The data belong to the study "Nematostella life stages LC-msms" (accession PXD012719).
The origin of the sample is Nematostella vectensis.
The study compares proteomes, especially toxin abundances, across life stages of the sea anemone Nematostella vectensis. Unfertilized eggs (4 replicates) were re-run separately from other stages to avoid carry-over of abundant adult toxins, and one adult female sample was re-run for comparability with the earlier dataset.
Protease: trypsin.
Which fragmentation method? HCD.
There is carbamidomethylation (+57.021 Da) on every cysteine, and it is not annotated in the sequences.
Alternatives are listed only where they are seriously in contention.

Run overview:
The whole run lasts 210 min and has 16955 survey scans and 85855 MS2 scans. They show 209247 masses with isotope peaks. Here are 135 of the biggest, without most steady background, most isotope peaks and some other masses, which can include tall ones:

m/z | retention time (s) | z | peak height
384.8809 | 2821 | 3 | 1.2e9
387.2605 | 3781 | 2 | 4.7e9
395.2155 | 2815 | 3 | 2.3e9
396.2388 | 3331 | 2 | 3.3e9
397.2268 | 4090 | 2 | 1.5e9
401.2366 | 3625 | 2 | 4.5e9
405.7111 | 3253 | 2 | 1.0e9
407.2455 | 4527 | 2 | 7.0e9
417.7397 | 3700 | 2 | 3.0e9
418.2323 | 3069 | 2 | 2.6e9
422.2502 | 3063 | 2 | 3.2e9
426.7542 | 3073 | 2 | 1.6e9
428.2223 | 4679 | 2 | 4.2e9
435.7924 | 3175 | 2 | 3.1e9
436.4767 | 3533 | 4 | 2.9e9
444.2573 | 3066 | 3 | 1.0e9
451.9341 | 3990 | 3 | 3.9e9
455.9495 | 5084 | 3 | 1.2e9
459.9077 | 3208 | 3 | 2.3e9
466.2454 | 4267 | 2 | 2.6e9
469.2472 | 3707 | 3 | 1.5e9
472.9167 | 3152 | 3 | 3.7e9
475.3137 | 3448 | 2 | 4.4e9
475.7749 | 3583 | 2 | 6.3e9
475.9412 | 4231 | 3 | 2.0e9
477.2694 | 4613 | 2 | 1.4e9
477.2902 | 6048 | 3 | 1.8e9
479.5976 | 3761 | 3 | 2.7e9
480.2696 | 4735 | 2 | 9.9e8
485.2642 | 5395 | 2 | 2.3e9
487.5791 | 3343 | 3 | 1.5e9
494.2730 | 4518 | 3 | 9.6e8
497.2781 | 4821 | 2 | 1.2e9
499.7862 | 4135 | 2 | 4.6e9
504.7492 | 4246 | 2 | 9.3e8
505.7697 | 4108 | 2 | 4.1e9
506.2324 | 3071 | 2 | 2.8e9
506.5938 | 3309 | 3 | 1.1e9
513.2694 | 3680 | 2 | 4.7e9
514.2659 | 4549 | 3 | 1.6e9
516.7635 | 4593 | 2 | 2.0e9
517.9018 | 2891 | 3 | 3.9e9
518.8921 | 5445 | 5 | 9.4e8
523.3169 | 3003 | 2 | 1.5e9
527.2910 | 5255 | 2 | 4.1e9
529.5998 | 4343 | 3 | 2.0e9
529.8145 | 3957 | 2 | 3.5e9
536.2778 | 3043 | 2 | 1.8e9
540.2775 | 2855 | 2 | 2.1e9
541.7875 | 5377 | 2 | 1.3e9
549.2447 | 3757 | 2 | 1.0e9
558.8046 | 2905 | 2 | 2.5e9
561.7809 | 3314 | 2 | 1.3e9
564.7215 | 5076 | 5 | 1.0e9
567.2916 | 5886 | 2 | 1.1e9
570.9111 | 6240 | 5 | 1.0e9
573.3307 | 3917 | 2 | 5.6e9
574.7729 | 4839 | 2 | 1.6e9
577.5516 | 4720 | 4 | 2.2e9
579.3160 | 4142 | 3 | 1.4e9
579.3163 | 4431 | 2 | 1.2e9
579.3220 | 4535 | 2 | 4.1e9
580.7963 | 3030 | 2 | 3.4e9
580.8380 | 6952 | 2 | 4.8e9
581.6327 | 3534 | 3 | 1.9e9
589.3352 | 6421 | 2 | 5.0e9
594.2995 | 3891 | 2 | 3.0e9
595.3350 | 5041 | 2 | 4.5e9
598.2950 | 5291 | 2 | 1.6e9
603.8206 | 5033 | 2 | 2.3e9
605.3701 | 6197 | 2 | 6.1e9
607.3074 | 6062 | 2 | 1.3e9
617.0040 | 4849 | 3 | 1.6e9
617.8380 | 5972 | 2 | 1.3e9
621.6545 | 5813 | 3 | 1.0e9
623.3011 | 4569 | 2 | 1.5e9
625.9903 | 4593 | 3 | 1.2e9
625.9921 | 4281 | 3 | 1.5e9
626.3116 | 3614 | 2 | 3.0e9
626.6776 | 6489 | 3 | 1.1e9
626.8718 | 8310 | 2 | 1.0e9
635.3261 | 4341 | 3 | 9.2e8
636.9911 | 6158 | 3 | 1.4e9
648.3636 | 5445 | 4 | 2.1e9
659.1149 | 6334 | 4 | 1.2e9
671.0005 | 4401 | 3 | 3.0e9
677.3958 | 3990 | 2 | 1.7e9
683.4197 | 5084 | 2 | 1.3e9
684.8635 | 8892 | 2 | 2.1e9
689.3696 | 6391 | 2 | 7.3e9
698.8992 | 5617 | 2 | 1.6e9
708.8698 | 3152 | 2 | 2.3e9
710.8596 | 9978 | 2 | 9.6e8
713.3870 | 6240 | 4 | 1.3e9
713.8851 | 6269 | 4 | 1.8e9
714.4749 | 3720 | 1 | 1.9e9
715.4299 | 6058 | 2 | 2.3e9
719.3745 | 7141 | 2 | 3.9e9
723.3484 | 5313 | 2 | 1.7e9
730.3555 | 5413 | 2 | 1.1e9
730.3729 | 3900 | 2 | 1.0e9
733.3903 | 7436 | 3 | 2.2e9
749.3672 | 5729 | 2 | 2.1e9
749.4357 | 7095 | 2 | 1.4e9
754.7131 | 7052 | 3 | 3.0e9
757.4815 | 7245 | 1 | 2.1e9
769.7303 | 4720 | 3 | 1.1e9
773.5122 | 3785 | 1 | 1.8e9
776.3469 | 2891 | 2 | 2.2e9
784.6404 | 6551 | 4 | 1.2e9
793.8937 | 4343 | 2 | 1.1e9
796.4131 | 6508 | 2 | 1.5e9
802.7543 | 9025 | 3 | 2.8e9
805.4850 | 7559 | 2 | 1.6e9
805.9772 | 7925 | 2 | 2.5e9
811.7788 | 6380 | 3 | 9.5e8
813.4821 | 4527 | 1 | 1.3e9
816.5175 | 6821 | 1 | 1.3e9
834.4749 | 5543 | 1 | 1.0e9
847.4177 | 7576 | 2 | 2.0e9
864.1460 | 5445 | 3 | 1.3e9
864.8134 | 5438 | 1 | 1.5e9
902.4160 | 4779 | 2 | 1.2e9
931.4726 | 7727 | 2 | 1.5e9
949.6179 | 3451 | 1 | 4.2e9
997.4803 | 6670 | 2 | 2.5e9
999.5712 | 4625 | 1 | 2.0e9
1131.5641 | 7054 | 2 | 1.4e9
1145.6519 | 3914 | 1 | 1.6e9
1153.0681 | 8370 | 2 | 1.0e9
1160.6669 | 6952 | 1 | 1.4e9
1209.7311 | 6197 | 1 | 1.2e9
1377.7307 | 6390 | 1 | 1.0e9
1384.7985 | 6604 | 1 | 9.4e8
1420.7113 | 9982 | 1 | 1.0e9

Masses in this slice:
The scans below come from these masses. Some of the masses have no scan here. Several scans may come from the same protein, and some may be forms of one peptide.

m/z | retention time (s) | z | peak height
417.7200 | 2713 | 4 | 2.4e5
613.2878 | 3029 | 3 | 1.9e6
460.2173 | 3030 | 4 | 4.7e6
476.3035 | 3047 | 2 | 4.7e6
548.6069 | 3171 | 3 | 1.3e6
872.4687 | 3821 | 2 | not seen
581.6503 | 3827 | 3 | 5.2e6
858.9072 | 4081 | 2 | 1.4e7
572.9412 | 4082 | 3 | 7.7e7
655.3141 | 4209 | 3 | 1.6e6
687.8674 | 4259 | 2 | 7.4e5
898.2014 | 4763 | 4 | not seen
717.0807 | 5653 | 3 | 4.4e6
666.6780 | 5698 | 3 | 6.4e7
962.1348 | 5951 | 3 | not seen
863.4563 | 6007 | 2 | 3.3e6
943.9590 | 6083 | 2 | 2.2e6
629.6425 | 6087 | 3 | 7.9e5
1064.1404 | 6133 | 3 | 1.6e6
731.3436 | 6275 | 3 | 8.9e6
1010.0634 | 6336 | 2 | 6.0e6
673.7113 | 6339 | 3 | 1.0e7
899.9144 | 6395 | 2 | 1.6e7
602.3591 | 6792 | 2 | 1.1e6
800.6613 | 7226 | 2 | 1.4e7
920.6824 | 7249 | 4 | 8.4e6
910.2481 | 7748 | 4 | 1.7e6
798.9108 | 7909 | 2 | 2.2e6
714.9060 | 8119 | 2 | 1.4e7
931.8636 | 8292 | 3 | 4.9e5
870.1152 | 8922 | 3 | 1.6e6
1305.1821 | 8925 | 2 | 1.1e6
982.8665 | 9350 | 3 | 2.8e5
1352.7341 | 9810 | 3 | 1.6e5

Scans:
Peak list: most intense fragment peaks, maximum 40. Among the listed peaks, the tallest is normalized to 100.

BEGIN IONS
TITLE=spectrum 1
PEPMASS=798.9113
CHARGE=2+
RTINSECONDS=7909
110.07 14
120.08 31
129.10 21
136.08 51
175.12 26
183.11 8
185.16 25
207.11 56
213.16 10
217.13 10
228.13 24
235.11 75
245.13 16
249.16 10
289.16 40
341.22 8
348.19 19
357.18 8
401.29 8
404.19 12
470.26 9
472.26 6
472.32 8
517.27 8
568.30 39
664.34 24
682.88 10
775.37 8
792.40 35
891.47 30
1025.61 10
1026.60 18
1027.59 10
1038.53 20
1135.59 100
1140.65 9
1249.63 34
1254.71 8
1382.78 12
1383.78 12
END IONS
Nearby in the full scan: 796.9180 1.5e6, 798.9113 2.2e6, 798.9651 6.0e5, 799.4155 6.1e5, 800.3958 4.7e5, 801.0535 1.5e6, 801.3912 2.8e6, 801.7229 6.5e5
Putative peptide: AYINPFVQFIDGGR
Probability correct: 0.99
Protein: Protein transport protein Sec24C (NEMVEDRAFT_v1g103120, A7S3D9)
Annotation: {"120.08": "F immonium", "136.08": "Y immonium", "175.12": "y1", "207.11": "a2", "217.13": "internal-PF-CO", "228.13": "internal-IN", "235.11": "b2", "245.13": "internal-PF", "289.16": "y3", "348.19": "b3", "404.19": "y4", "517.27": "y5", "568.30": "y10 2+", "664.34": "y6", "775.37": "y7-NH3", "792.40": "y7", "891.47": "y8", "1135.59": "y10", "1249.63": "y11"}

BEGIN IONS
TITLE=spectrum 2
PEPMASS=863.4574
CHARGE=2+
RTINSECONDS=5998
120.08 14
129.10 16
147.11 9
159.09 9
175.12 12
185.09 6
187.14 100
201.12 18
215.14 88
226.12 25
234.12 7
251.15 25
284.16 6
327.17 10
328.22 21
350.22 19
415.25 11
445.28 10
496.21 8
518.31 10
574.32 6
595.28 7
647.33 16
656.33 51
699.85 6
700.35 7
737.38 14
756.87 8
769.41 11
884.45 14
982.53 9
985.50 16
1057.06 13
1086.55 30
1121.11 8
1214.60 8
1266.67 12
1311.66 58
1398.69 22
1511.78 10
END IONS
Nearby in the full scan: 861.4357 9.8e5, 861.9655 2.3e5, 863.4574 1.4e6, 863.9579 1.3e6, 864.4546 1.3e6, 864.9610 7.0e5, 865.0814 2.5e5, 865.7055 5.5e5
Putative peptide: TILSPQTTFYENLAK
Probability correct: 0.99
Protein: Protein transport protein Sec24C (NEMVEDRAFT_v1g103120, A7S3D9)
Annotation: {"120.08": "F immonium", "129.10": "y1-H2O", "147.11": "y1", "185.09": "internal-SP", "187.14": "a2", "201.12": "y2-NH3", "215.14": "b2", "226.12": "internal-PQ", "327.17": "internal-PQT", "328.22": "b3", "415.25": "b4", "445.28": "y4", "574.32": "y5", "647.33": "y11-H2O 2+", "656.33": "y11 2+", "699.85": "y12 2+", "700.35": "y12 2+ iso1", "737.38": "y6", "884.45": "y7", "985.50": "y8", "1086.55": "y9", "1214.60": "y10", "1311.66": "y11", "1398.69": "y12", "1511.78": "y13"}

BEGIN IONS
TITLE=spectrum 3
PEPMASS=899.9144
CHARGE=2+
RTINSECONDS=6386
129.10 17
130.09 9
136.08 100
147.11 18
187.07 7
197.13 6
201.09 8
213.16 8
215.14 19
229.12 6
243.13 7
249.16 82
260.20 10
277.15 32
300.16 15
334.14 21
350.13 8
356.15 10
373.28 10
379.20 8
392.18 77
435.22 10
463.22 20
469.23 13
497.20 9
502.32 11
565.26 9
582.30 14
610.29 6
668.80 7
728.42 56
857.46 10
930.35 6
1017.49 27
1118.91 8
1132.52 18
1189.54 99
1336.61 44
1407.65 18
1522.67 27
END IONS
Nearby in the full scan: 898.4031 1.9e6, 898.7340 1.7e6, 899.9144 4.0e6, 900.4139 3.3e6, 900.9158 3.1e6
Putative peptide: YLDAFGDCEPEELIK
Probability correct: 0.99
Protein: Proteasome subunit alpha type (NEMVEDRAFT_v1g10968, A7SI51)
Annotation: {"129.10": "y1-H2O", "130.09": "y1-NH3", "136.08": "Y immonium", "147.11": "y1", "187.07": "internal-DA", "215.14": "internal-EL-CO", "229.12": "internal-LD", "243.13": "internal-EL", "249.16": "a2", "260.20": "y2", "277.15": "b2", "300.16": "internal-LDA", "334.14": "internal-DAF", "356.15": "internal-EPE", "373.28": "y3", "392.18": "b3", "435.22": "a4", "463.22": "b4", "469.23": "internal-PEEL", "502.32": "y4", "610.29": "b5", "668.80": "y11 2+", "728.42": "y6", "857.46": "y7", "1017.49": "y8", "1132.52": "y9", "1189.54": "y10", "1336.61": "y11", "1407.65": "y12", "1522.67": "y13"}

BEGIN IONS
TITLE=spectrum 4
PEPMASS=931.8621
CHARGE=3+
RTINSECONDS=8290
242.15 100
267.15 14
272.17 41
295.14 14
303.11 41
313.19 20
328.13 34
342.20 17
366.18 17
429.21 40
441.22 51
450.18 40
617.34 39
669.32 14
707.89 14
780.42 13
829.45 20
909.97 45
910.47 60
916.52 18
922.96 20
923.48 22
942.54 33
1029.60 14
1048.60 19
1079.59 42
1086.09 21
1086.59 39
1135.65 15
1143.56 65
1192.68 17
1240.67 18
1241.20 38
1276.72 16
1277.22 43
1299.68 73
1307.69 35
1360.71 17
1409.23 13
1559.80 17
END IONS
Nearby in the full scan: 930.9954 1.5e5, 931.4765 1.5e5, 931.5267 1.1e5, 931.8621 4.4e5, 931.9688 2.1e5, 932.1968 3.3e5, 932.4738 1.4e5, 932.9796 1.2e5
Putative peptide: IQAPLVGVQTLLTWHSSYPLLAVASK at M+1
Probability correct: 0.65
Next best: IQAPLVGVQ(deam)TLLTWHSSYPLLAVASK (confidence 0.20)
A deamidated peptide is hard to tell from a heavier isotope of the unmodified one.
Protein: IFT140 first beta-propeller domain-containing protein (NEMVEDRAFT_v1g122519, A7SLF1)
Annotation under the best match: {"242.15": "b2", "313.19": "b3", "780.42": "y14 2+", "916.52": "b17 2+", "1048.60": "y10", "1086.09": "y20 2+", "1086.59": "y20 2+ iso1", "1135.65": "y11", "1559.80": "y14"}

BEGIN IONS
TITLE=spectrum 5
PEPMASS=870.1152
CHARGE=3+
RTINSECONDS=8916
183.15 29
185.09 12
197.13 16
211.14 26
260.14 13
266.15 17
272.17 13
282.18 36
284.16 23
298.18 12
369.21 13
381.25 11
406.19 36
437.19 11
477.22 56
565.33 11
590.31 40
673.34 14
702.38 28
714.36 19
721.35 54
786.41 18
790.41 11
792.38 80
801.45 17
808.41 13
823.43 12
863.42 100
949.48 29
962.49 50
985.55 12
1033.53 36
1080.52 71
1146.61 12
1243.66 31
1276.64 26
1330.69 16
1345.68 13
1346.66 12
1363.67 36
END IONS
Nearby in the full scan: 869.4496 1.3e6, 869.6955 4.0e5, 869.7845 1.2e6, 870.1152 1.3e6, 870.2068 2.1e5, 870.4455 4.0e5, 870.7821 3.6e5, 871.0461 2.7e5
Putative peptide: KGDIVCLYMPVSPLAVAAMLACAR at M+2
Probability correct: 0.99
Protein: Acetyl-coenzyme A synthetase (NEMVEDRAFT_v1g187737, A7SAZ3)
Annotation: {"183.15": "internal-PL-CO", "185.09": "internal-SP", "197.13": "internal-PV", "211.14": "internal-PL", "266.15": "internal-PVS-H2O", "282.18": "internal-PLA", "284.16": "internal-PVS", "298.18": "internal-SPL", "369.21": "internal-SPLA", "381.25": "internal-PLAV", "406.19": "y3", "437.19": "internal-CLY", "477.22": "y4", "565.33": "internal-PVSPLA", "590.31": "y5", "673.34": "b6", "721.35": "y6", "786.41": "b7", "792.38": "y7", "863.42": "y8", "949.48": "b8", "962.49": "y9", "1033.53": "y10", "1080.52": "b9", "1146.61": "y11", "1243.66": "y12", "1276.64": "b11", "1330.69": "y13", "1346.66": "b12-NH3", "1363.67": "b12"}

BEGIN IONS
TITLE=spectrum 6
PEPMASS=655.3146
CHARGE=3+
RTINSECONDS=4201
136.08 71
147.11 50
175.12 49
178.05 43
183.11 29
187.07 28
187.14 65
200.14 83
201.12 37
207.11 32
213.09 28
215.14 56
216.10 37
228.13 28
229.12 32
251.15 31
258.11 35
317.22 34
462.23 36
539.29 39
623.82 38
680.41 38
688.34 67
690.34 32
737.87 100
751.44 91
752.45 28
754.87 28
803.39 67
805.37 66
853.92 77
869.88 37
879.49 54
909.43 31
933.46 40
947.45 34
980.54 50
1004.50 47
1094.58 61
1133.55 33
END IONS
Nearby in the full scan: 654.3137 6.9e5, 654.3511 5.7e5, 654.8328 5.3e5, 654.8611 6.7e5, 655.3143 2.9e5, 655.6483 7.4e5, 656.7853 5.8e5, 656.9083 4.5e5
Putative peptide: AGETMVELEAKDEVASER
Probability correct: 0.99
Protein: Uncharacterized protein (NEMVEDRAFT_v1g63023, A7RM94)
Annotation: {"175.12": "y1", "258.11": "b3", "462.23": "y4", "623.82": "y11 2+", "688.34": "y12 2+", "690.34": "y6", "737.87": "y13 2+", "803.39": "y14 2+", "805.37": "y7", "853.92": "y15 2+", "909.43": "y16-H2O 2+", "933.46": "y8", "1004.50": "y9", "1133.55": "y10"}

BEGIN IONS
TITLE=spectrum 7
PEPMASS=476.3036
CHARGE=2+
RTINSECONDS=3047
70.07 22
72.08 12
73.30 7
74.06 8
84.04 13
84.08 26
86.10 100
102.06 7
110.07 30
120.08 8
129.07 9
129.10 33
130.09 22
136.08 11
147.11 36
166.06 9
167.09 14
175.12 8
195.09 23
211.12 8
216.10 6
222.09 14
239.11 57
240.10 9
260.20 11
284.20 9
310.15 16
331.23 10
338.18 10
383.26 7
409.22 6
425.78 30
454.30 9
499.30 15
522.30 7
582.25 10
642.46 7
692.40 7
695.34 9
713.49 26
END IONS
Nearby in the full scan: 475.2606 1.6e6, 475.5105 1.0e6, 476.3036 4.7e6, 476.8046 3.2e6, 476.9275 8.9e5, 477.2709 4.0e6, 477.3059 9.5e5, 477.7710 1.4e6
Putative peptide: THAVIVALK
Probability correct: 0.99
Protein: Proteasome subunit alpha type (NEMVEDRAFT_v1g10968, A7SI51)
Annotation: {"72.08": "V immonium", "74.06": "a1", "84.08": "K-NH3 immonium", "86.10": "L/I immonium", "110.07": "H immonium", "129.10": "y1-H2O", "130.09": "y1-NH3", "147.11": "y1", "211.12": "a2", "239.11": "b2", "260.20": "y2", "284.20": "internal-AVI", "310.15": "b3", "331.23": "y3", "383.26": "internal-AVIV", "409.22": "b4", "425.78": "y8 2+", "522.30": "b5", "642.46": "y6", "692.40": "b7", "713.49": "y7"}

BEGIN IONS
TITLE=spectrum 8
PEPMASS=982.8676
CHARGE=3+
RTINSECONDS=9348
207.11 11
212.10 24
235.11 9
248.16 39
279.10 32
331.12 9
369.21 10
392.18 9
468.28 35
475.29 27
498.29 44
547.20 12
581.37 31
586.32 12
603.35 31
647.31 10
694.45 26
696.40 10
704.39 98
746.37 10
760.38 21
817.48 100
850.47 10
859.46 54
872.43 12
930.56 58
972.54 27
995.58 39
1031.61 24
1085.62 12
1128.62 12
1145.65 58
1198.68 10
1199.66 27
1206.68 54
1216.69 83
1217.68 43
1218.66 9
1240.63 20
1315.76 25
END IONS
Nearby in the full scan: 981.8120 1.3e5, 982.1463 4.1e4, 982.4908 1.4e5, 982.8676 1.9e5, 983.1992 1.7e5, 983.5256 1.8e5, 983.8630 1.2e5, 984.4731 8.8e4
Putative peptide: YDLPASLVILSESNEVANTLLTQQVTK
Probability correct: 0.90
Protein: PAT complex subunit CCDC47 (NEMVEDRAFT_v1g203929, A7RYA4)
Annotation: {"248.16": "y2", "279.10": "b2", "331.12": "internal-ESN", "369.21": "internal-LPAS", "392.18": "b3", "468.28": "internal-PASLV", "475.29": "y4", "581.37": "internal-PASLVI", "586.32": "y5-NH3", "603.35": "y5", "647.31": "b6", "704.39": "y6", "760.38": "b7", "817.48": "y7", "859.46": "b8", "930.56": "y8", "972.54": "b9", "1031.61": "y9", "1085.62": "b10", "1128.62": "y10-NH3", "1145.65": "y10", "1198.68": "y11-H2O", "1199.66": "y11-NH3", "1216.69": "y11", "1315.76": "y12"}

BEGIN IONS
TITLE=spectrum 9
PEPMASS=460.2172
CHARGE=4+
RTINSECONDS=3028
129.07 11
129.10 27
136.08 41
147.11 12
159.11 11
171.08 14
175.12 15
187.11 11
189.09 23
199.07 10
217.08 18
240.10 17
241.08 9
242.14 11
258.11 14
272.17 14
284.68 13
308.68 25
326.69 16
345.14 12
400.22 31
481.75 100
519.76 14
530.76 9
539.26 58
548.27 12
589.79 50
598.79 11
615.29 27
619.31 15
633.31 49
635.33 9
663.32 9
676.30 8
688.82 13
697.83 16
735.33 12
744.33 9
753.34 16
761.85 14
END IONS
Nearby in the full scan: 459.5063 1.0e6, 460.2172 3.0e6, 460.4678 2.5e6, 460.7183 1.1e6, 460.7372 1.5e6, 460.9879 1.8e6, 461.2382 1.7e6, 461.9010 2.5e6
Putative peptide: VSEQESTDYFHSRPR
Probability correct: 0.99
Protein: pyridoxal 5'-phosphate synthase (NEMVEDRAFT_v1g80869, A7RG83)
Annotation: {"136.08": "Y immonium", "159.11": "a2", "171.08": "internal-ST-H2O", "175.12": "y1", "187.11": "b2", "189.09": "internal-ST", "199.07": "internal-SE-H2O", "217.08": "internal-SE", "240.10": "internal-EQ-H2O", "258.11": "internal-EQ", "272.17": "y2", "326.69": "y5 2+", "345.14": "internal-SEQ", "400.22": "y6 2+", "481.75": "y7 2+", "530.76": "y8-NH3 2+", "539.26": "y8 2+", "589.79": "y9 2+", "633.31": "y10 2+", "635.33": "y5-NH3", "688.82": "y11-H2O 2+", "697.83": "y11 2+", "753.34": "y12-NH3 2+", "761.85": "y12 2+"}

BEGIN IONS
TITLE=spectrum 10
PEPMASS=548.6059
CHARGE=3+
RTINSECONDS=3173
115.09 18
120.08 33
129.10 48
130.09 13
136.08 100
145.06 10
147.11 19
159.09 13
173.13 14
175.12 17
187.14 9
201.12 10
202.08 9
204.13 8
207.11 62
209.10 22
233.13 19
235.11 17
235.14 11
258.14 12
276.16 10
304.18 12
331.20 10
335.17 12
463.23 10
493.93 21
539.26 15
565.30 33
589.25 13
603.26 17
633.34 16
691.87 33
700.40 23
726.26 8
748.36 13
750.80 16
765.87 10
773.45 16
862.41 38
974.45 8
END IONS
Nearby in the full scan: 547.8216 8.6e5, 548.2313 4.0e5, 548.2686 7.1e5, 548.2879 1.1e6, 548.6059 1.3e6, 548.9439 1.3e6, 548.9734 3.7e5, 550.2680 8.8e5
Putative peptide: LSNLEINEKPDDEK
Probability correct: 0.90
Protein: Uncharacterized protein (NEMVEDRAFT_v1g243958, A7SAF6)
Annotation: {"129.10": "y1-H2O", "130.09": "y1-NH3", "147.11": "y1", "173.13": "a2", "201.12": "b2", "258.14": "y2-H2O", "276.16": "y2", "603.26": "y5", "765.87": "y13 2+", "974.45": "y8"}

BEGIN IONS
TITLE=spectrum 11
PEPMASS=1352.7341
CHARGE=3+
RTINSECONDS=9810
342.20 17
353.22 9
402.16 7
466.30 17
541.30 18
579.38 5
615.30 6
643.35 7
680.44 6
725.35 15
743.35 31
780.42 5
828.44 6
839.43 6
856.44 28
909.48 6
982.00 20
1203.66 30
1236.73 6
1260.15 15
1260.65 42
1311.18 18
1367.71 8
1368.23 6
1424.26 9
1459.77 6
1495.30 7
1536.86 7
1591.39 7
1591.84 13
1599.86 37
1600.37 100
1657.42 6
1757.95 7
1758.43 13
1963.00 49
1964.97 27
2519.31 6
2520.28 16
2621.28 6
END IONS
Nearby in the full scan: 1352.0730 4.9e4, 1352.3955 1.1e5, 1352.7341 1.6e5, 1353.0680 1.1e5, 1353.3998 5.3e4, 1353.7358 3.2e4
Putative peptide: DLLQASDIPLAAIITPFAQ(deam)IPAEEGYLPIVNHGASGPVR at M+1
Probability correct: 0.90
Protein: Protein transport protein Sec24C (NEMVEDRAFT_v1g103120, A7S3D9)
Annotation: {"342.20": "b3", "353.22": "internal-PLAA", "402.16": "internal-QASD", "466.30": "internal-PLAAI", "541.30": "b5", "579.38": "internal-PLAAII", "643.35": "y7", "725.35": "b7-H2O", "743.35": "b7", "780.42": "y8", "828.44": "a8", "839.43": "b8-NH3", "856.44": "b8", "982.00": "y19 2+", "1203.66": "y12", "1260.65": "y24 2+", "1311.18": "y25 2+", "1367.71": "y26 2+", "1424.26": "y27 2+", "1459.77": "y28 2+", "1495.30": "y29 2+", "1591.84": "y31-NH3 2+", "1600.37": "y31 2+", "1757.95": "y34 2+", "1963.00": "y19", "2519.31": "b24", "2520.28": "y24"}

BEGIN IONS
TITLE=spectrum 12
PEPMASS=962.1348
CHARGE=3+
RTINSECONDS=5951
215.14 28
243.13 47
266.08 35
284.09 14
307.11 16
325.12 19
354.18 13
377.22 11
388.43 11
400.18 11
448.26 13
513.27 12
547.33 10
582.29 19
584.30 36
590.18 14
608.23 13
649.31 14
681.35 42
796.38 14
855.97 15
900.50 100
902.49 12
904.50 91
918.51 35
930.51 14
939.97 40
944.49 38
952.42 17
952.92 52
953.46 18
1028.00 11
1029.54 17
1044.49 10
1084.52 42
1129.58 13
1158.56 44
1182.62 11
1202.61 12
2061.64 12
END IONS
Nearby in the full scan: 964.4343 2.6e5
Putative peptide: ELLESNFHIVGDDGQAEEPQQGIMVK at M+1
Probability correct: 0.85
Protein: PAT complex subunit CCDC47 (NEMVEDRAFT_v1g203929, A7RYA4)
Annotation: {"215.14": "a2", "243.13": "b2", "354.18": "internal-PQQ", "377.22": "y3", "547.33": "y5", "900.50": "y8", "1029.54": "y9", "1182.62": "b10"}

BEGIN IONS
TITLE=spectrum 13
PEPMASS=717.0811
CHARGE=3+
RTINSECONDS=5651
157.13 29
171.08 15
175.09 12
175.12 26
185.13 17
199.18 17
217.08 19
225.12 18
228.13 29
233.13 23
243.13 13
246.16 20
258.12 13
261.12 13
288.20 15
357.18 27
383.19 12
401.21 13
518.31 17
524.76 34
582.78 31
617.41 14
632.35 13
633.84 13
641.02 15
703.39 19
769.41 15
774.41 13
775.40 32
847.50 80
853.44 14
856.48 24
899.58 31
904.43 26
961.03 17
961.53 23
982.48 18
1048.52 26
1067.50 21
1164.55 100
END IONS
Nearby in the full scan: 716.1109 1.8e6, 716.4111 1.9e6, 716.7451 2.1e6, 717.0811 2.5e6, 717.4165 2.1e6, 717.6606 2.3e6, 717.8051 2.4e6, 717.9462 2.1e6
Putative peptide: KILPIDTHVGVSIAGLTADAR at M+2
Probability correct: 0.60
Protein: Proteasome subunit alpha type (NEMVEDRAFT_v1g10968, A7SI51), if the peptide is right
Annotation: {"175.12": "y1", "246.16": "y2", "703.39": "y7", "774.41": "y8"}

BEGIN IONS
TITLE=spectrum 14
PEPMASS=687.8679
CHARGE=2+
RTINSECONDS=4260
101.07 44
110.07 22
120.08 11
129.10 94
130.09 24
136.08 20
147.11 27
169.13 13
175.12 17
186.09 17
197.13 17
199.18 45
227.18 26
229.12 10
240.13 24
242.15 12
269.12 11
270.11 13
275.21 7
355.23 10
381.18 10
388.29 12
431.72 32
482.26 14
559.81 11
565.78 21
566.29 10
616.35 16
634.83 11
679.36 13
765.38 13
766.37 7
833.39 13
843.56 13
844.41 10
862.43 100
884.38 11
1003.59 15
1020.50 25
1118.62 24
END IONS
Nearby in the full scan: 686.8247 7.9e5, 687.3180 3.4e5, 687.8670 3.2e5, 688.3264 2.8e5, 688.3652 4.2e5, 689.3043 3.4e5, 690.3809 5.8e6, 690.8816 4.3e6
Putative peptide: LLQGTPPADFTSK
Probability correct: 0.99
Protein: Uncharacterized protein (NEMVEDRAFT_v1g202784, A7RVK8)
Annotation: {"101.07": "Q immonium", "120.08": "F immonium", "129.10": "y1-H2O", "130.09": "y1-NH3", "147.11": "y1", "186.09": "internal-QG", "199.18": "a2", "227.18": "b2", "242.15": "internal-LQ", "355.23": "b3", "381.18": "internal-PPAD", "431.72": "y8 2+", "482.26": "y4", "565.78": "y11-H2O 2+", "765.38": "y7", "844.41": "y8-H2O", "862.43": "y8", "1020.50": "y10"}
Likely interfering peptide: GSIDCTIQILKK (2+), giving y2 275.21, y3 388.29, y7 843.56, y8 1003.59, y9 1118.62

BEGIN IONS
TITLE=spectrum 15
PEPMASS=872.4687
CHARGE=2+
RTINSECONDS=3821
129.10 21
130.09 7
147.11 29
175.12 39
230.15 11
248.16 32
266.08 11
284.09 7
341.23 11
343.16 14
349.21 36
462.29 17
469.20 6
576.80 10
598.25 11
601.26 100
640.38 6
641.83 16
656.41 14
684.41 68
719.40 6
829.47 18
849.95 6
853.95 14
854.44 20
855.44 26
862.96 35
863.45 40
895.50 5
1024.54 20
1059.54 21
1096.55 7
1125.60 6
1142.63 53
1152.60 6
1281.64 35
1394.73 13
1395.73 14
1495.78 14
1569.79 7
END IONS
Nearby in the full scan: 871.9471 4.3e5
Putative peptide: ALRETLPNEQELTTK at M+1
Probability correct: 0.99
Protein: Proteasome subunit alpha type (NEMVEDRAFT_v1g10968, A7SI51)
Annotation: {"129.10": "y1-H2O", "130.09": "y1-NH3", "147.11": "y1", "230.15": "y2-H2O", "248.16": "y2", "341.23": "b3", "349.21": "y3", "462.29": "y4", "469.20": "internal-PNEQ", "576.80": "b10 2+", "598.25": "internal-PNEQE", "656.41": "a6", "684.41": "b6", "719.40": "y6", "862.96": "p-H2O 2+", "863.45": "p-NH3 2+", "895.50": "b8", "1024.54": "b9", "1059.54": "y9", "1152.60": "b10", "1281.64": "b11", "1394.73": "b12", "1395.73": "b12 iso1", "1495.78": "b13"}

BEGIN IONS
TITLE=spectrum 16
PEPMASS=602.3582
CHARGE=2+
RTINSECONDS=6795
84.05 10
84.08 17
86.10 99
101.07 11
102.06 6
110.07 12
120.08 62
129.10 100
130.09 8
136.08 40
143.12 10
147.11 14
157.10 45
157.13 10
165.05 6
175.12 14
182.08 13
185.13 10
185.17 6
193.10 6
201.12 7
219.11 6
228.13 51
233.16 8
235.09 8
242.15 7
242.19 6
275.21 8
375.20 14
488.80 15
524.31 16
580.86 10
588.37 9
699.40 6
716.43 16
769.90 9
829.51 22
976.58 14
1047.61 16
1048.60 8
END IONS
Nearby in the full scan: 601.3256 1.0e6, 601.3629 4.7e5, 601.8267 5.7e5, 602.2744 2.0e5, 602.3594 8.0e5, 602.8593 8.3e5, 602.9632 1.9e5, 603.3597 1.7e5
Putative peptide: (carb)-IAFLQAELKK
Probability correct: 0.85
Protein: Uncharacterized protein (NEMVEDRAFT_v1g63023, A7RM94)
Annotation: {"84.05": "E-H2O immonium", "84.08": "K-NH3 immonium", "86.10": "L/I immonium", "101.07": "Q immonium", "102.06": "E immonium", "120.08": "F immonium", "129.10": "a1", "130.09": "y1-NH3", "147.11": "y1", "157.10": "b1", "219.11": "internal-AF", "228.13": "b2", "242.15": "internal-LQ", "242.19": "internal-LK", "275.21": "y2", "375.20": "b3", "488.80": "y8 2+", "524.31": "y9 2+", "588.37": "y5", "699.40": "y6-NH3", "716.43": "y6", "829.51": "y7", "976.58": "y8", "1047.61": "y9"}

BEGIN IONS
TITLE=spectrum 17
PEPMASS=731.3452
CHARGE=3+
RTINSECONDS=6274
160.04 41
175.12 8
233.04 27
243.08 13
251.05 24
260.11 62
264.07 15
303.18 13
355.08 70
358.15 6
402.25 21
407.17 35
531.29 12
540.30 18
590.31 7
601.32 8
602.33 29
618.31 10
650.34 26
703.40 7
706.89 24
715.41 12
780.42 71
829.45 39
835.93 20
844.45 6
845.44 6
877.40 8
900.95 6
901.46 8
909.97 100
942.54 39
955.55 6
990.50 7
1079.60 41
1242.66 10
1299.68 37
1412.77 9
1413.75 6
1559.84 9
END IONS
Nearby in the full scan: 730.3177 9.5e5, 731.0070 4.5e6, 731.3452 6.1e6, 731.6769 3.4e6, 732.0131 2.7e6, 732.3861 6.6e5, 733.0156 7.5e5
Putative peptide: none found

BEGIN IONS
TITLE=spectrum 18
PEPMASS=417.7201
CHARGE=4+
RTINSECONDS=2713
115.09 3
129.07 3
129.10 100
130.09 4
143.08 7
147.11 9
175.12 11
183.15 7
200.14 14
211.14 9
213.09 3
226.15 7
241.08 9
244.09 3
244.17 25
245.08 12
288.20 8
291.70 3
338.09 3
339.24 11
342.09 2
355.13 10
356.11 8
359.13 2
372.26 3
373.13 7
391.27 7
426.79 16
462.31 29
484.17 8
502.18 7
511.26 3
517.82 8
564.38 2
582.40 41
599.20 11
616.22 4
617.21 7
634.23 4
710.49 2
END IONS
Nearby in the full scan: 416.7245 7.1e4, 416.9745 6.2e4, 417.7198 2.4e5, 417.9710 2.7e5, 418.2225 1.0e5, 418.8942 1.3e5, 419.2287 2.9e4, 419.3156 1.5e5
Putative peptide: QEDEDQAAAKPLKPK
Probability correct: 0.99
Protein: PAT complex subunit CCDC47 (NEMVEDRAFT_v1g203929, A7RYA4)
Annotation: {"115.09": "internal-AA-CO", "129.10": "y1-H2O", "130.09": "y1-NH3", "143.08": "internal-AA", "147.11": "y1", "183.15": "internal-PL-CO", "200.14": "internal-AK", "211.14": "internal-PL", "226.15": "y2-H2O", "241.08": "b2-NH3", "244.09": "internal-DQ", "244.17": "y2", "245.08": "internal-ED", "291.70": "y5 2+", "339.24": "internal-KPL", "355.13": "b3-H2O", "356.11": "b3-NH3", "372.26": "y3", "373.13": "b3", "391.27": "y7 2+", "426.79": "y8 2+", "462.31": "y9 2+", "484.17": "b4-H2O", "502.18": "b4", "517.82": "y10-NH3 2+", "582.40": "y5", "599.20": "b5-H2O", "617.21": "b5", "710.49": "y6"}

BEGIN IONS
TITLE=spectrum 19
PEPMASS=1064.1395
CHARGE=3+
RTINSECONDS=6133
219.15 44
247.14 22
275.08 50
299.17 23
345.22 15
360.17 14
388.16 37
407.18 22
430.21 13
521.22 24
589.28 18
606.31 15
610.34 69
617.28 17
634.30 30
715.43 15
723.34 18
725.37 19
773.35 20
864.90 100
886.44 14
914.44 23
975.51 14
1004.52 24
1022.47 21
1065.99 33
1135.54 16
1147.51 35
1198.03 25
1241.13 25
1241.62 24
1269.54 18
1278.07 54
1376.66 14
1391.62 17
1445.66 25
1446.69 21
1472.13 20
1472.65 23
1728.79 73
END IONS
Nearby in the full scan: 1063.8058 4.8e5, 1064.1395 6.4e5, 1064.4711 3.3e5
Putative peptide: FVCNICTYSSEVPADYFCHLDHQGLR at M+2
Probability correct: 0.99
Protein: Protein transport protein Sec24C (NEMVEDRAFT_v1g103120, A7S3D9)
Annotation: {"219.15": "a2", "247.14": "b2", "275.08": "internal-CN", "299.17": "internal-QGL", "345.22": "y3", "388.16": "internal-CNI", "407.18": "b3", "521.22": "b4", "606.31": "a5", "610.34": "y5", "617.28": "b5-NH3", "634.30": "b5", "723.34": "y11 2+", "725.37": "y6", "864.90": "y14 2+", "914.44": "y15 2+", "975.51": "y8", "1022.47": "y17 2+", "1065.99": "y18 2+", "1135.54": "y9", "1147.51": "y19 2+", "1198.03": "y20 2+", "1269.54": "y21-NH3 2+", "1278.07": "y21 2+", "1391.62": "y23 2+", "1445.66": "y11", "1728.79": "y14"}

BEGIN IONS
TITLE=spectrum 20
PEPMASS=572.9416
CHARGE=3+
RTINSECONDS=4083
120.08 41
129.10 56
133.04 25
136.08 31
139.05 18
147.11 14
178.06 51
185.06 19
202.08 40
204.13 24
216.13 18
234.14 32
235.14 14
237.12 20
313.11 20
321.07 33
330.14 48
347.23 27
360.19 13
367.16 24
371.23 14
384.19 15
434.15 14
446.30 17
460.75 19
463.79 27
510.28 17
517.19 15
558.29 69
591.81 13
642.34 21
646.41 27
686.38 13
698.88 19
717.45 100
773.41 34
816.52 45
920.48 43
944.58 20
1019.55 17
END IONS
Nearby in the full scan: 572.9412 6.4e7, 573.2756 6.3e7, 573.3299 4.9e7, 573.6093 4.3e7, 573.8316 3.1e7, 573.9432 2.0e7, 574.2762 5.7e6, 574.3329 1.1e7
Putative peptide: CCLTYVFSKPQEGK
Probability correct: 0.99
Protein: Ubiquitin-ribosomal protein eS31 fusion protein (NEMVEDRAFT_v1g159364, A7RJ25)
Annotation: {"120.08": "F immonium", "129.10": "y1-H2O", "133.04": "a1", "136.08": "Y immonium", "147.11": "y1", "204.13": "y2", "216.13": "internal-SK", "321.07": "b2", "434.15": "b3", "460.75": "y8 2+", "510.28": "y9 2+", "517.19": "b4-H2O", "558.29": "y5", "591.81": "y10 2+", "642.34": "y11 2+", "686.38": "y6", "698.88": "y12 2+", "773.41": "y7", "920.48": "y8", "1019.55": "y9"}

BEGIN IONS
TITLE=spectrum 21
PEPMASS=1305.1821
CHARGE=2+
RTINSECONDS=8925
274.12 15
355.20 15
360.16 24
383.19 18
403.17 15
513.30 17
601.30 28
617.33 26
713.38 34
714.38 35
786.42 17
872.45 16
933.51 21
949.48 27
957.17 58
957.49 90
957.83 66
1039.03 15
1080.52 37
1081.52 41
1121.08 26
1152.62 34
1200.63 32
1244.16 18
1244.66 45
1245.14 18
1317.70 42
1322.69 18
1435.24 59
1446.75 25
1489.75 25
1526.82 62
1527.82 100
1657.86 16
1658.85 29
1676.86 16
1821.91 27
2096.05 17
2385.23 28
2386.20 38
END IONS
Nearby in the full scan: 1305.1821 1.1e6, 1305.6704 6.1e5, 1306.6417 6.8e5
Putative peptide: KGDIVCLYMPVSPLAVAAMLACAR at M+3
Probability correct: 0.60
Protein: Acetyl-coenzyme A synthetase (NEMVEDRAFT_v1g187737, A7SAZ3), if the peptide is right
Annotation: {"513.30": "b5", "786.42": "b7", "949.48": "b8", "1080.52": "b9", "1081.52": "b9 iso1", "1526.82": "y15", "1527.82": "y15 iso1", "1657.86": "y16", "1658.85": "y16 iso1"}

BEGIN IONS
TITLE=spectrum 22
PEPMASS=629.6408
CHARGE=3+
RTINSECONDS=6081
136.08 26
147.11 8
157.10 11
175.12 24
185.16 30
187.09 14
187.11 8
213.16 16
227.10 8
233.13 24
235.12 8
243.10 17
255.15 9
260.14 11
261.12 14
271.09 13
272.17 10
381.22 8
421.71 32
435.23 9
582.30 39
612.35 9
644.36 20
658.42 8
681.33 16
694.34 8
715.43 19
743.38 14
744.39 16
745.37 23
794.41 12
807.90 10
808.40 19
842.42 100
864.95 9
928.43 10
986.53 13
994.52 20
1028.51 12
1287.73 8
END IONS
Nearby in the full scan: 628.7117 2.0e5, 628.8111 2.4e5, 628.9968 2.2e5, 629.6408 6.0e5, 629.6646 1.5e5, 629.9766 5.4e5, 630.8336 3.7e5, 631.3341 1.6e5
Putative peptide: VISMDQNASVPYFYPR
Probability correct: 0.99
Protein: Protein transport protein Sec24C (NEMVEDRAFT_v1g103120, A7S3D9)
Annotation: {"136.08": "Y immonium", "175.12": "y1", "185.16": "a2", "187.11": "internal-SV", "213.16": "b2", "233.13": "internal-PY-CO", "255.15": "y2-NH3", "261.12": "internal-PY", "272.17": "y2", "421.71": "y6 2+", "435.23": "y3", "582.30": "y4", "745.37": "y5", "842.42": "y6", "928.43": "b9-H2O", "1028.51": "y8"}

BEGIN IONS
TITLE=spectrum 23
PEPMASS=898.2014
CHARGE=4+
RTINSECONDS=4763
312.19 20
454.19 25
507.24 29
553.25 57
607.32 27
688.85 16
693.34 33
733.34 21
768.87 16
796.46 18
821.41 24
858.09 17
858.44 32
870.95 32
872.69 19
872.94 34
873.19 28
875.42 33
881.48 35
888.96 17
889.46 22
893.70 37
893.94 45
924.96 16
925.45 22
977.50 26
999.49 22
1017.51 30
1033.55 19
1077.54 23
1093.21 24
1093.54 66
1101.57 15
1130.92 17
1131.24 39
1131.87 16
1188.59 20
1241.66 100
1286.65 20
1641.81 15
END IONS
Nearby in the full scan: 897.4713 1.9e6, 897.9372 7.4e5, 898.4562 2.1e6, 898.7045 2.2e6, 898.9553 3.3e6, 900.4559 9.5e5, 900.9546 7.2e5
Putative peptide: TPLSATAHTHPVYCVNVVGTQNAHNLISVSTDGK at M+1
Probability correct: 0.90
Protein: Cytoplasmic dynein 1 intermediate chain 2 (NEMVEDRAFT_v1g158934, A7RI29)
Annotation: {"312.19": "b3", "507.24": "y5", "607.32": "b12 2+", "688.85": "b13 2+", "693.34": "y7", "733.34": "internal-PVYCVN", "768.87": "b14 2+", "821.41": "y16 2+", "858.09": "y24 3+", "870.95": "y17 2+", "872.69": "y33 4+", "872.94": "y33 4+ iso1", "873.19": "y33 4+ iso2", "875.42": "b16 2+", "893.70": "p-NH3 4+", "893.94": "p-NH3 4+ iso1", "924.96": "b17 2+", "925.45": "b17 2+ iso1", "977.50": "y19 2+", "999.49": "b10-H2O", "1017.51": "b10", "1033.55": "y10", "1093.21": "y31 3+", "1093.54": "y31 3+ iso1", "1130.92": "y32 3+", "1188.59": "y22 2+", "1241.66": "y12", "1286.65": "y24 2+", "1641.81": "y16"}

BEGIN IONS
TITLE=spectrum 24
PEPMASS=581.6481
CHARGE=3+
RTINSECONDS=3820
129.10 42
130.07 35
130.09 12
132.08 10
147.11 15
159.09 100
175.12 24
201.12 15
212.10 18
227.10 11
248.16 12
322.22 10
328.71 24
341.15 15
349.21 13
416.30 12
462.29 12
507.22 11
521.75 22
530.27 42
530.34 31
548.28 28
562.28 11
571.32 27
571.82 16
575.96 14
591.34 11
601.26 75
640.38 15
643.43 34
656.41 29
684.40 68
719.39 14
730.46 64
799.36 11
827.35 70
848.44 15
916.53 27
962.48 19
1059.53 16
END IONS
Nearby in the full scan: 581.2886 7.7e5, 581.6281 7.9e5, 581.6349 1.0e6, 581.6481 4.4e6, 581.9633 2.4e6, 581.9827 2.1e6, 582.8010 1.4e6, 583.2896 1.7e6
Putative peptide: ALRETLPNEQELTTK
Probability correct: 0.99
Protein: Proteasome subunit alpha type (NEMVEDRAFT_v1g10968, A7SI51)
Annotation: {"129.10": "y1-H2O", "130.09": "y1-NH3", "147.11": "y1", "248.16": "y2", "341.15": "internal-PNE", "349.21": "y3", "462.29": "y4", "521.75": "y9-NH3 2+", "530.27": "y9 2+", "571.32": "b5", "591.34": "y5", "656.41": "a6", "684.40": "b6", "719.39": "y6", "848.44": "y7", "962.48": "y8", "1059.53": "y9"}

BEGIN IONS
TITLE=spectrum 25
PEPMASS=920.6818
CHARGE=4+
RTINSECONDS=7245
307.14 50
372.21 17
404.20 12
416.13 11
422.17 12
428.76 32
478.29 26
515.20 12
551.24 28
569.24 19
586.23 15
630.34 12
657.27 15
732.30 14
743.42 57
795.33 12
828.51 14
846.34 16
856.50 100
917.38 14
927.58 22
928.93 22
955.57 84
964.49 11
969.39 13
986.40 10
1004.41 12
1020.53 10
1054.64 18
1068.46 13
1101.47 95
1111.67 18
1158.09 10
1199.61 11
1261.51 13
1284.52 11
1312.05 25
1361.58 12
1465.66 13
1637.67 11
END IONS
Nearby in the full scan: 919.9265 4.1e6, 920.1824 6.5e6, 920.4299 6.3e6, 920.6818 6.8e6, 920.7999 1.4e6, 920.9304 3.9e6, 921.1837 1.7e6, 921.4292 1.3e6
Putative peptide: RPYGVGLLVVGYDDMGPHIFQTCPSANYFDCK at M+3
Probability correct: 0.99
Protein: Proteasome subunit alpha type (NEMVEDRAFT_v1g10968, A7SI51)
Annotation: {"307.14": "y2", "372.21": "b7 2+", "422.17": "y3", "428.76": "b8 2+", "478.29": "b9 2+", "551.24": "y9 2+", "569.24": "y4", "630.34": "b6", "732.30": "y5", "743.42": "b7", "828.51": "a8", "846.34": "y6", "856.50": "b8", "917.38": "y7", "927.58": "a9", "955.57": "b9", "986.40": "y8-H2O", "1004.41": "y8", "1020.53": "b19 2+", "1054.64": "b10", "1101.47": "y9", "1111.67": "b11", "1158.09": "b21 2+", "1199.61": "b22-H2O 2+", "1312.05": "y22 2+", "1637.67": "y13"}

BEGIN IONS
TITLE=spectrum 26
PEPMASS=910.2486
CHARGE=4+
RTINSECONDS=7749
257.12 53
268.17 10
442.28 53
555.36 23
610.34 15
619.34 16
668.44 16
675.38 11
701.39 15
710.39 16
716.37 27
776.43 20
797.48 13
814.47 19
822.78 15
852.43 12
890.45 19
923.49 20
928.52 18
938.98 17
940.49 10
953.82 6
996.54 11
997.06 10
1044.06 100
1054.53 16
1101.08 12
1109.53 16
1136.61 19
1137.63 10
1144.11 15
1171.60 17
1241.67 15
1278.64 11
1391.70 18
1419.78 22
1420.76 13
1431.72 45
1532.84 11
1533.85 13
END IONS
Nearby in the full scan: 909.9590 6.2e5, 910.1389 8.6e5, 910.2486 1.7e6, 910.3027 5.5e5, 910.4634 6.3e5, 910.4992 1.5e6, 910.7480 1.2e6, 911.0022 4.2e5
Putative peptide: no peptide assigned

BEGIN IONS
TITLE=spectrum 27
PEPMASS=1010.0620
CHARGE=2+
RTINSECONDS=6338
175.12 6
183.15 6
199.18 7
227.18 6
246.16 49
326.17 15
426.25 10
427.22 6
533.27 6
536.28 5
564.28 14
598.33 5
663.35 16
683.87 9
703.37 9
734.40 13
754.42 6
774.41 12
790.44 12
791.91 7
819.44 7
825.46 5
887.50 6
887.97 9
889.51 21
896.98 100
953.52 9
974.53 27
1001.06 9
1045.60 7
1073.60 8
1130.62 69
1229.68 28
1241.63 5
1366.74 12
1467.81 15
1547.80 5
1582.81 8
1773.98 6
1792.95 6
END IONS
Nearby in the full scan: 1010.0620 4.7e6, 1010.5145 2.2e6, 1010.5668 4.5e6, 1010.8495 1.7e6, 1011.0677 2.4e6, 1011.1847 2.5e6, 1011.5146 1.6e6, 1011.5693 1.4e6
Putative peptide: ILPIDTHVGVSIAGLTADAR
Probability correct: 0.99
Protein: Proteasome subunit alpha type (NEMVEDRAFT_v1g10968, A7SI51)
Annotation: {"175.12": "y1", "199.18": "a2", "227.18": "b2", "246.16": "y2", "326.17": "internal-PID", "427.22": "internal-PIDT", "533.27": "y5", "564.28": "internal-PIDTH", "663.35": "internal-PIDTHV", "683.87": "y14 2+", "703.37": "y7", "734.40": "y15 2+", "774.41": "y8", "790.44": "b7", "791.91": "y16 2+", "887.50": "y9", "887.97": "y18-H2O 2+", "889.51": "b8", "896.98": "y18 2+", "953.52": "y19 2+", "974.53": "y10", "1001.06": "p-H2O 2+", "1045.60": "b10", "1073.60": "y11", "1130.62": "y12", "1229.68": "y13", "1366.74": "y14", "1582.81": "y16", "1773.98": "b18", "1792.95": "y18"}

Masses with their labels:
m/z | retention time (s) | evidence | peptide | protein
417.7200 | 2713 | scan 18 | QEDEDQAAAKPLKPK | PAT complex subunit CCDC47 (A7RYA4)
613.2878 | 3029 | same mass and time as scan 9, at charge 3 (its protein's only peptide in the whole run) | VSEQESTDYFHSRPR | pyridoxal 5'-phosphate synthase (A7RG83) (rests on one peptide)
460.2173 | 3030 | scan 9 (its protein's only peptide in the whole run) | VSEQESTDYFHSRPR | pyridoxal 5'-phosphate synthase (A7RG83) (rests on one peptide)
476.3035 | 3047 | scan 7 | THAVIVALK | Proteasome subunit alpha type (A7SI51)
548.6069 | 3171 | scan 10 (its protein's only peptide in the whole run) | LSNLEINEKPDDEK | Uncharacterized protein (A7SAF6) (rests on one peptide)
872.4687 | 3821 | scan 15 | ALRETLPNEQELTTK at M+1 | Proteasome subunit alpha type (A7SI51)
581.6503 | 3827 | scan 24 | ALRETLPNEQELTTK | Proteasome subunit alpha type (A7SI51)
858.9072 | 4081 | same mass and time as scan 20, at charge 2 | CCLTYVFSKPQEGK | Ubiquitin-ribosomal protein eS31 fusion protein (A7RJ25)
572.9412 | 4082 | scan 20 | CCLTYVFSKPQEGK | Ubiquitin-ribosomal protein eS31 fusion protein (A7RJ25)
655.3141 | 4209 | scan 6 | AGETMVELEAKDEVASER | Uncharacterized protein (A7RM94)
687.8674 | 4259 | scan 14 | LLQGTPPADFTSK | Uncharacterized protein (A7RVK8)
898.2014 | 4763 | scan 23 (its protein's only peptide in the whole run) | TPLSATAHTHPVYCVNVVGTQNAHNLISVSTDGK at M+1 | Cytoplasmic dynein 1 intermediate chain 2 (A7RI29) (rests on one peptide)
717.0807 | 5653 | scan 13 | KILPIDTHVGVSIAGLTADAR at M+2 (uncertain) | Proteasome subunit alpha type (A7SI51), if the peptide is right
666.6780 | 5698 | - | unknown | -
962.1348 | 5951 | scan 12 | ELLESNFHIVGDDGQAEEPQQGIMVK at M+1 | PAT complex subunit CCDC47 (A7RYA4)
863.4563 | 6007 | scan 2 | TILSPQTTFYENLAK | Protein transport protein Sec24C (A7S3D9)
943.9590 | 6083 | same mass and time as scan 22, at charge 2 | VISMDQNASVPYFYPR | Protein transport protein Sec24C (A7S3D9)
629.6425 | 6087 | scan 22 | VISMDQNASVPYFYPR | Protein transport protein Sec24C (A7S3D9)
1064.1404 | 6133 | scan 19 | FVCNICTYSSEVPADYFCHLDHQGLR at M+2 | Protein transport protein Sec24C (A7S3D9)
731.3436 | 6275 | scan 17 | unknown | -
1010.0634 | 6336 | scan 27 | ILPIDTHVGVSIAGLTADAR | Proteasome subunit alpha type (A7SI51)
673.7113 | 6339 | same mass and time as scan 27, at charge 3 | ILPIDTHVGVSIAGLTADAR | Proteasome subunit alpha type (A7SI51)
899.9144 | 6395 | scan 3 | YLDAFGDCEPEELIK | Proteasome subunit alpha type (A7SI51)
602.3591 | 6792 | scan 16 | (carb)-IAFLQAELKK | Uncharacterized protein (A7RM94)
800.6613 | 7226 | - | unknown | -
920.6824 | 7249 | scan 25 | RPYGVGLLVVGYDDMGPHIFQTCPSANYFDCK at M+3 | Proteasome subunit alpha type (A7SI51)
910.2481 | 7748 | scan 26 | unknown | -
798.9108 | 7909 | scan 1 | AYINPFVQFIDGGR | Protein transport protein Sec24C (A7S3D9)
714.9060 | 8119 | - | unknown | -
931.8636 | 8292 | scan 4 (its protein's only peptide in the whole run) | IQAPLVGVQTLLTWHSSYPLLAVASK at M+1 (uncertain) | IFT140 first beta-propeller domain-containing protein (A7SLF1) (rests on one peptide)
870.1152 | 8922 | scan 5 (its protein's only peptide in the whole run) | KGDIVCLYMPVSPLAVAAMLACAR at M+2 | Acetyl-coenzyme A synthetase (A7SAZ3) (rests on one peptide)
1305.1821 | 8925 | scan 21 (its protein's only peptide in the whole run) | KGDIVCLYMPVSPLAVAAMLACAR at M+3 (uncertain) | Acetyl-coenzyme A synthetase (A7SAZ3), if the peptide is right (rests on one peptide)
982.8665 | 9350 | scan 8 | YDLPASLVILSESNEVANTLLTQQVTK | PAT complex subunit CCDC47 (A7RYA4)
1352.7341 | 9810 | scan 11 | DLLQASDIPLAAIITPFAQ(deam)IPAEEGYLPIVNHGASGPVR at M+1 | Protein transport protein Sec24C (A7S3D9)

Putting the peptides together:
- Scans 1, 2, 11, 19 and 22: 5 peptides of Protein transport protein Sec24C (NEMVEDRAFT_v1g103120, A7S3D9). These scans cover residues 225-263, 269-282, 284-309, 510-524 and 774-789 of its 934 residues.
- Scans 3, 7, 15, 24, 25 and 27: 5 peptides of Proteasome subunit alpha type (NEMVEDRAFT_v1g10968, A7SI51). These scans cover residues 41-49, 62-81, 125-156, 174-188 and 193-207 of its 232 residues. Scan 13 may belong here too.
- Scans 6 and 16: 2 peptides of Uncharacterized protein (NEMVEDRAFT_v1g63023, A7RM94). These scans cover residues 154-171 and 179-188 of its 228 residues.
- Scans 8, 12 and 18: 3 peptides of PAT complex subunit CCDC47 (NEMVEDRAFT_v1g203929, A7RYA4). These scans cover residues 101-126, 219-245 and 268-282 of its 406 residues.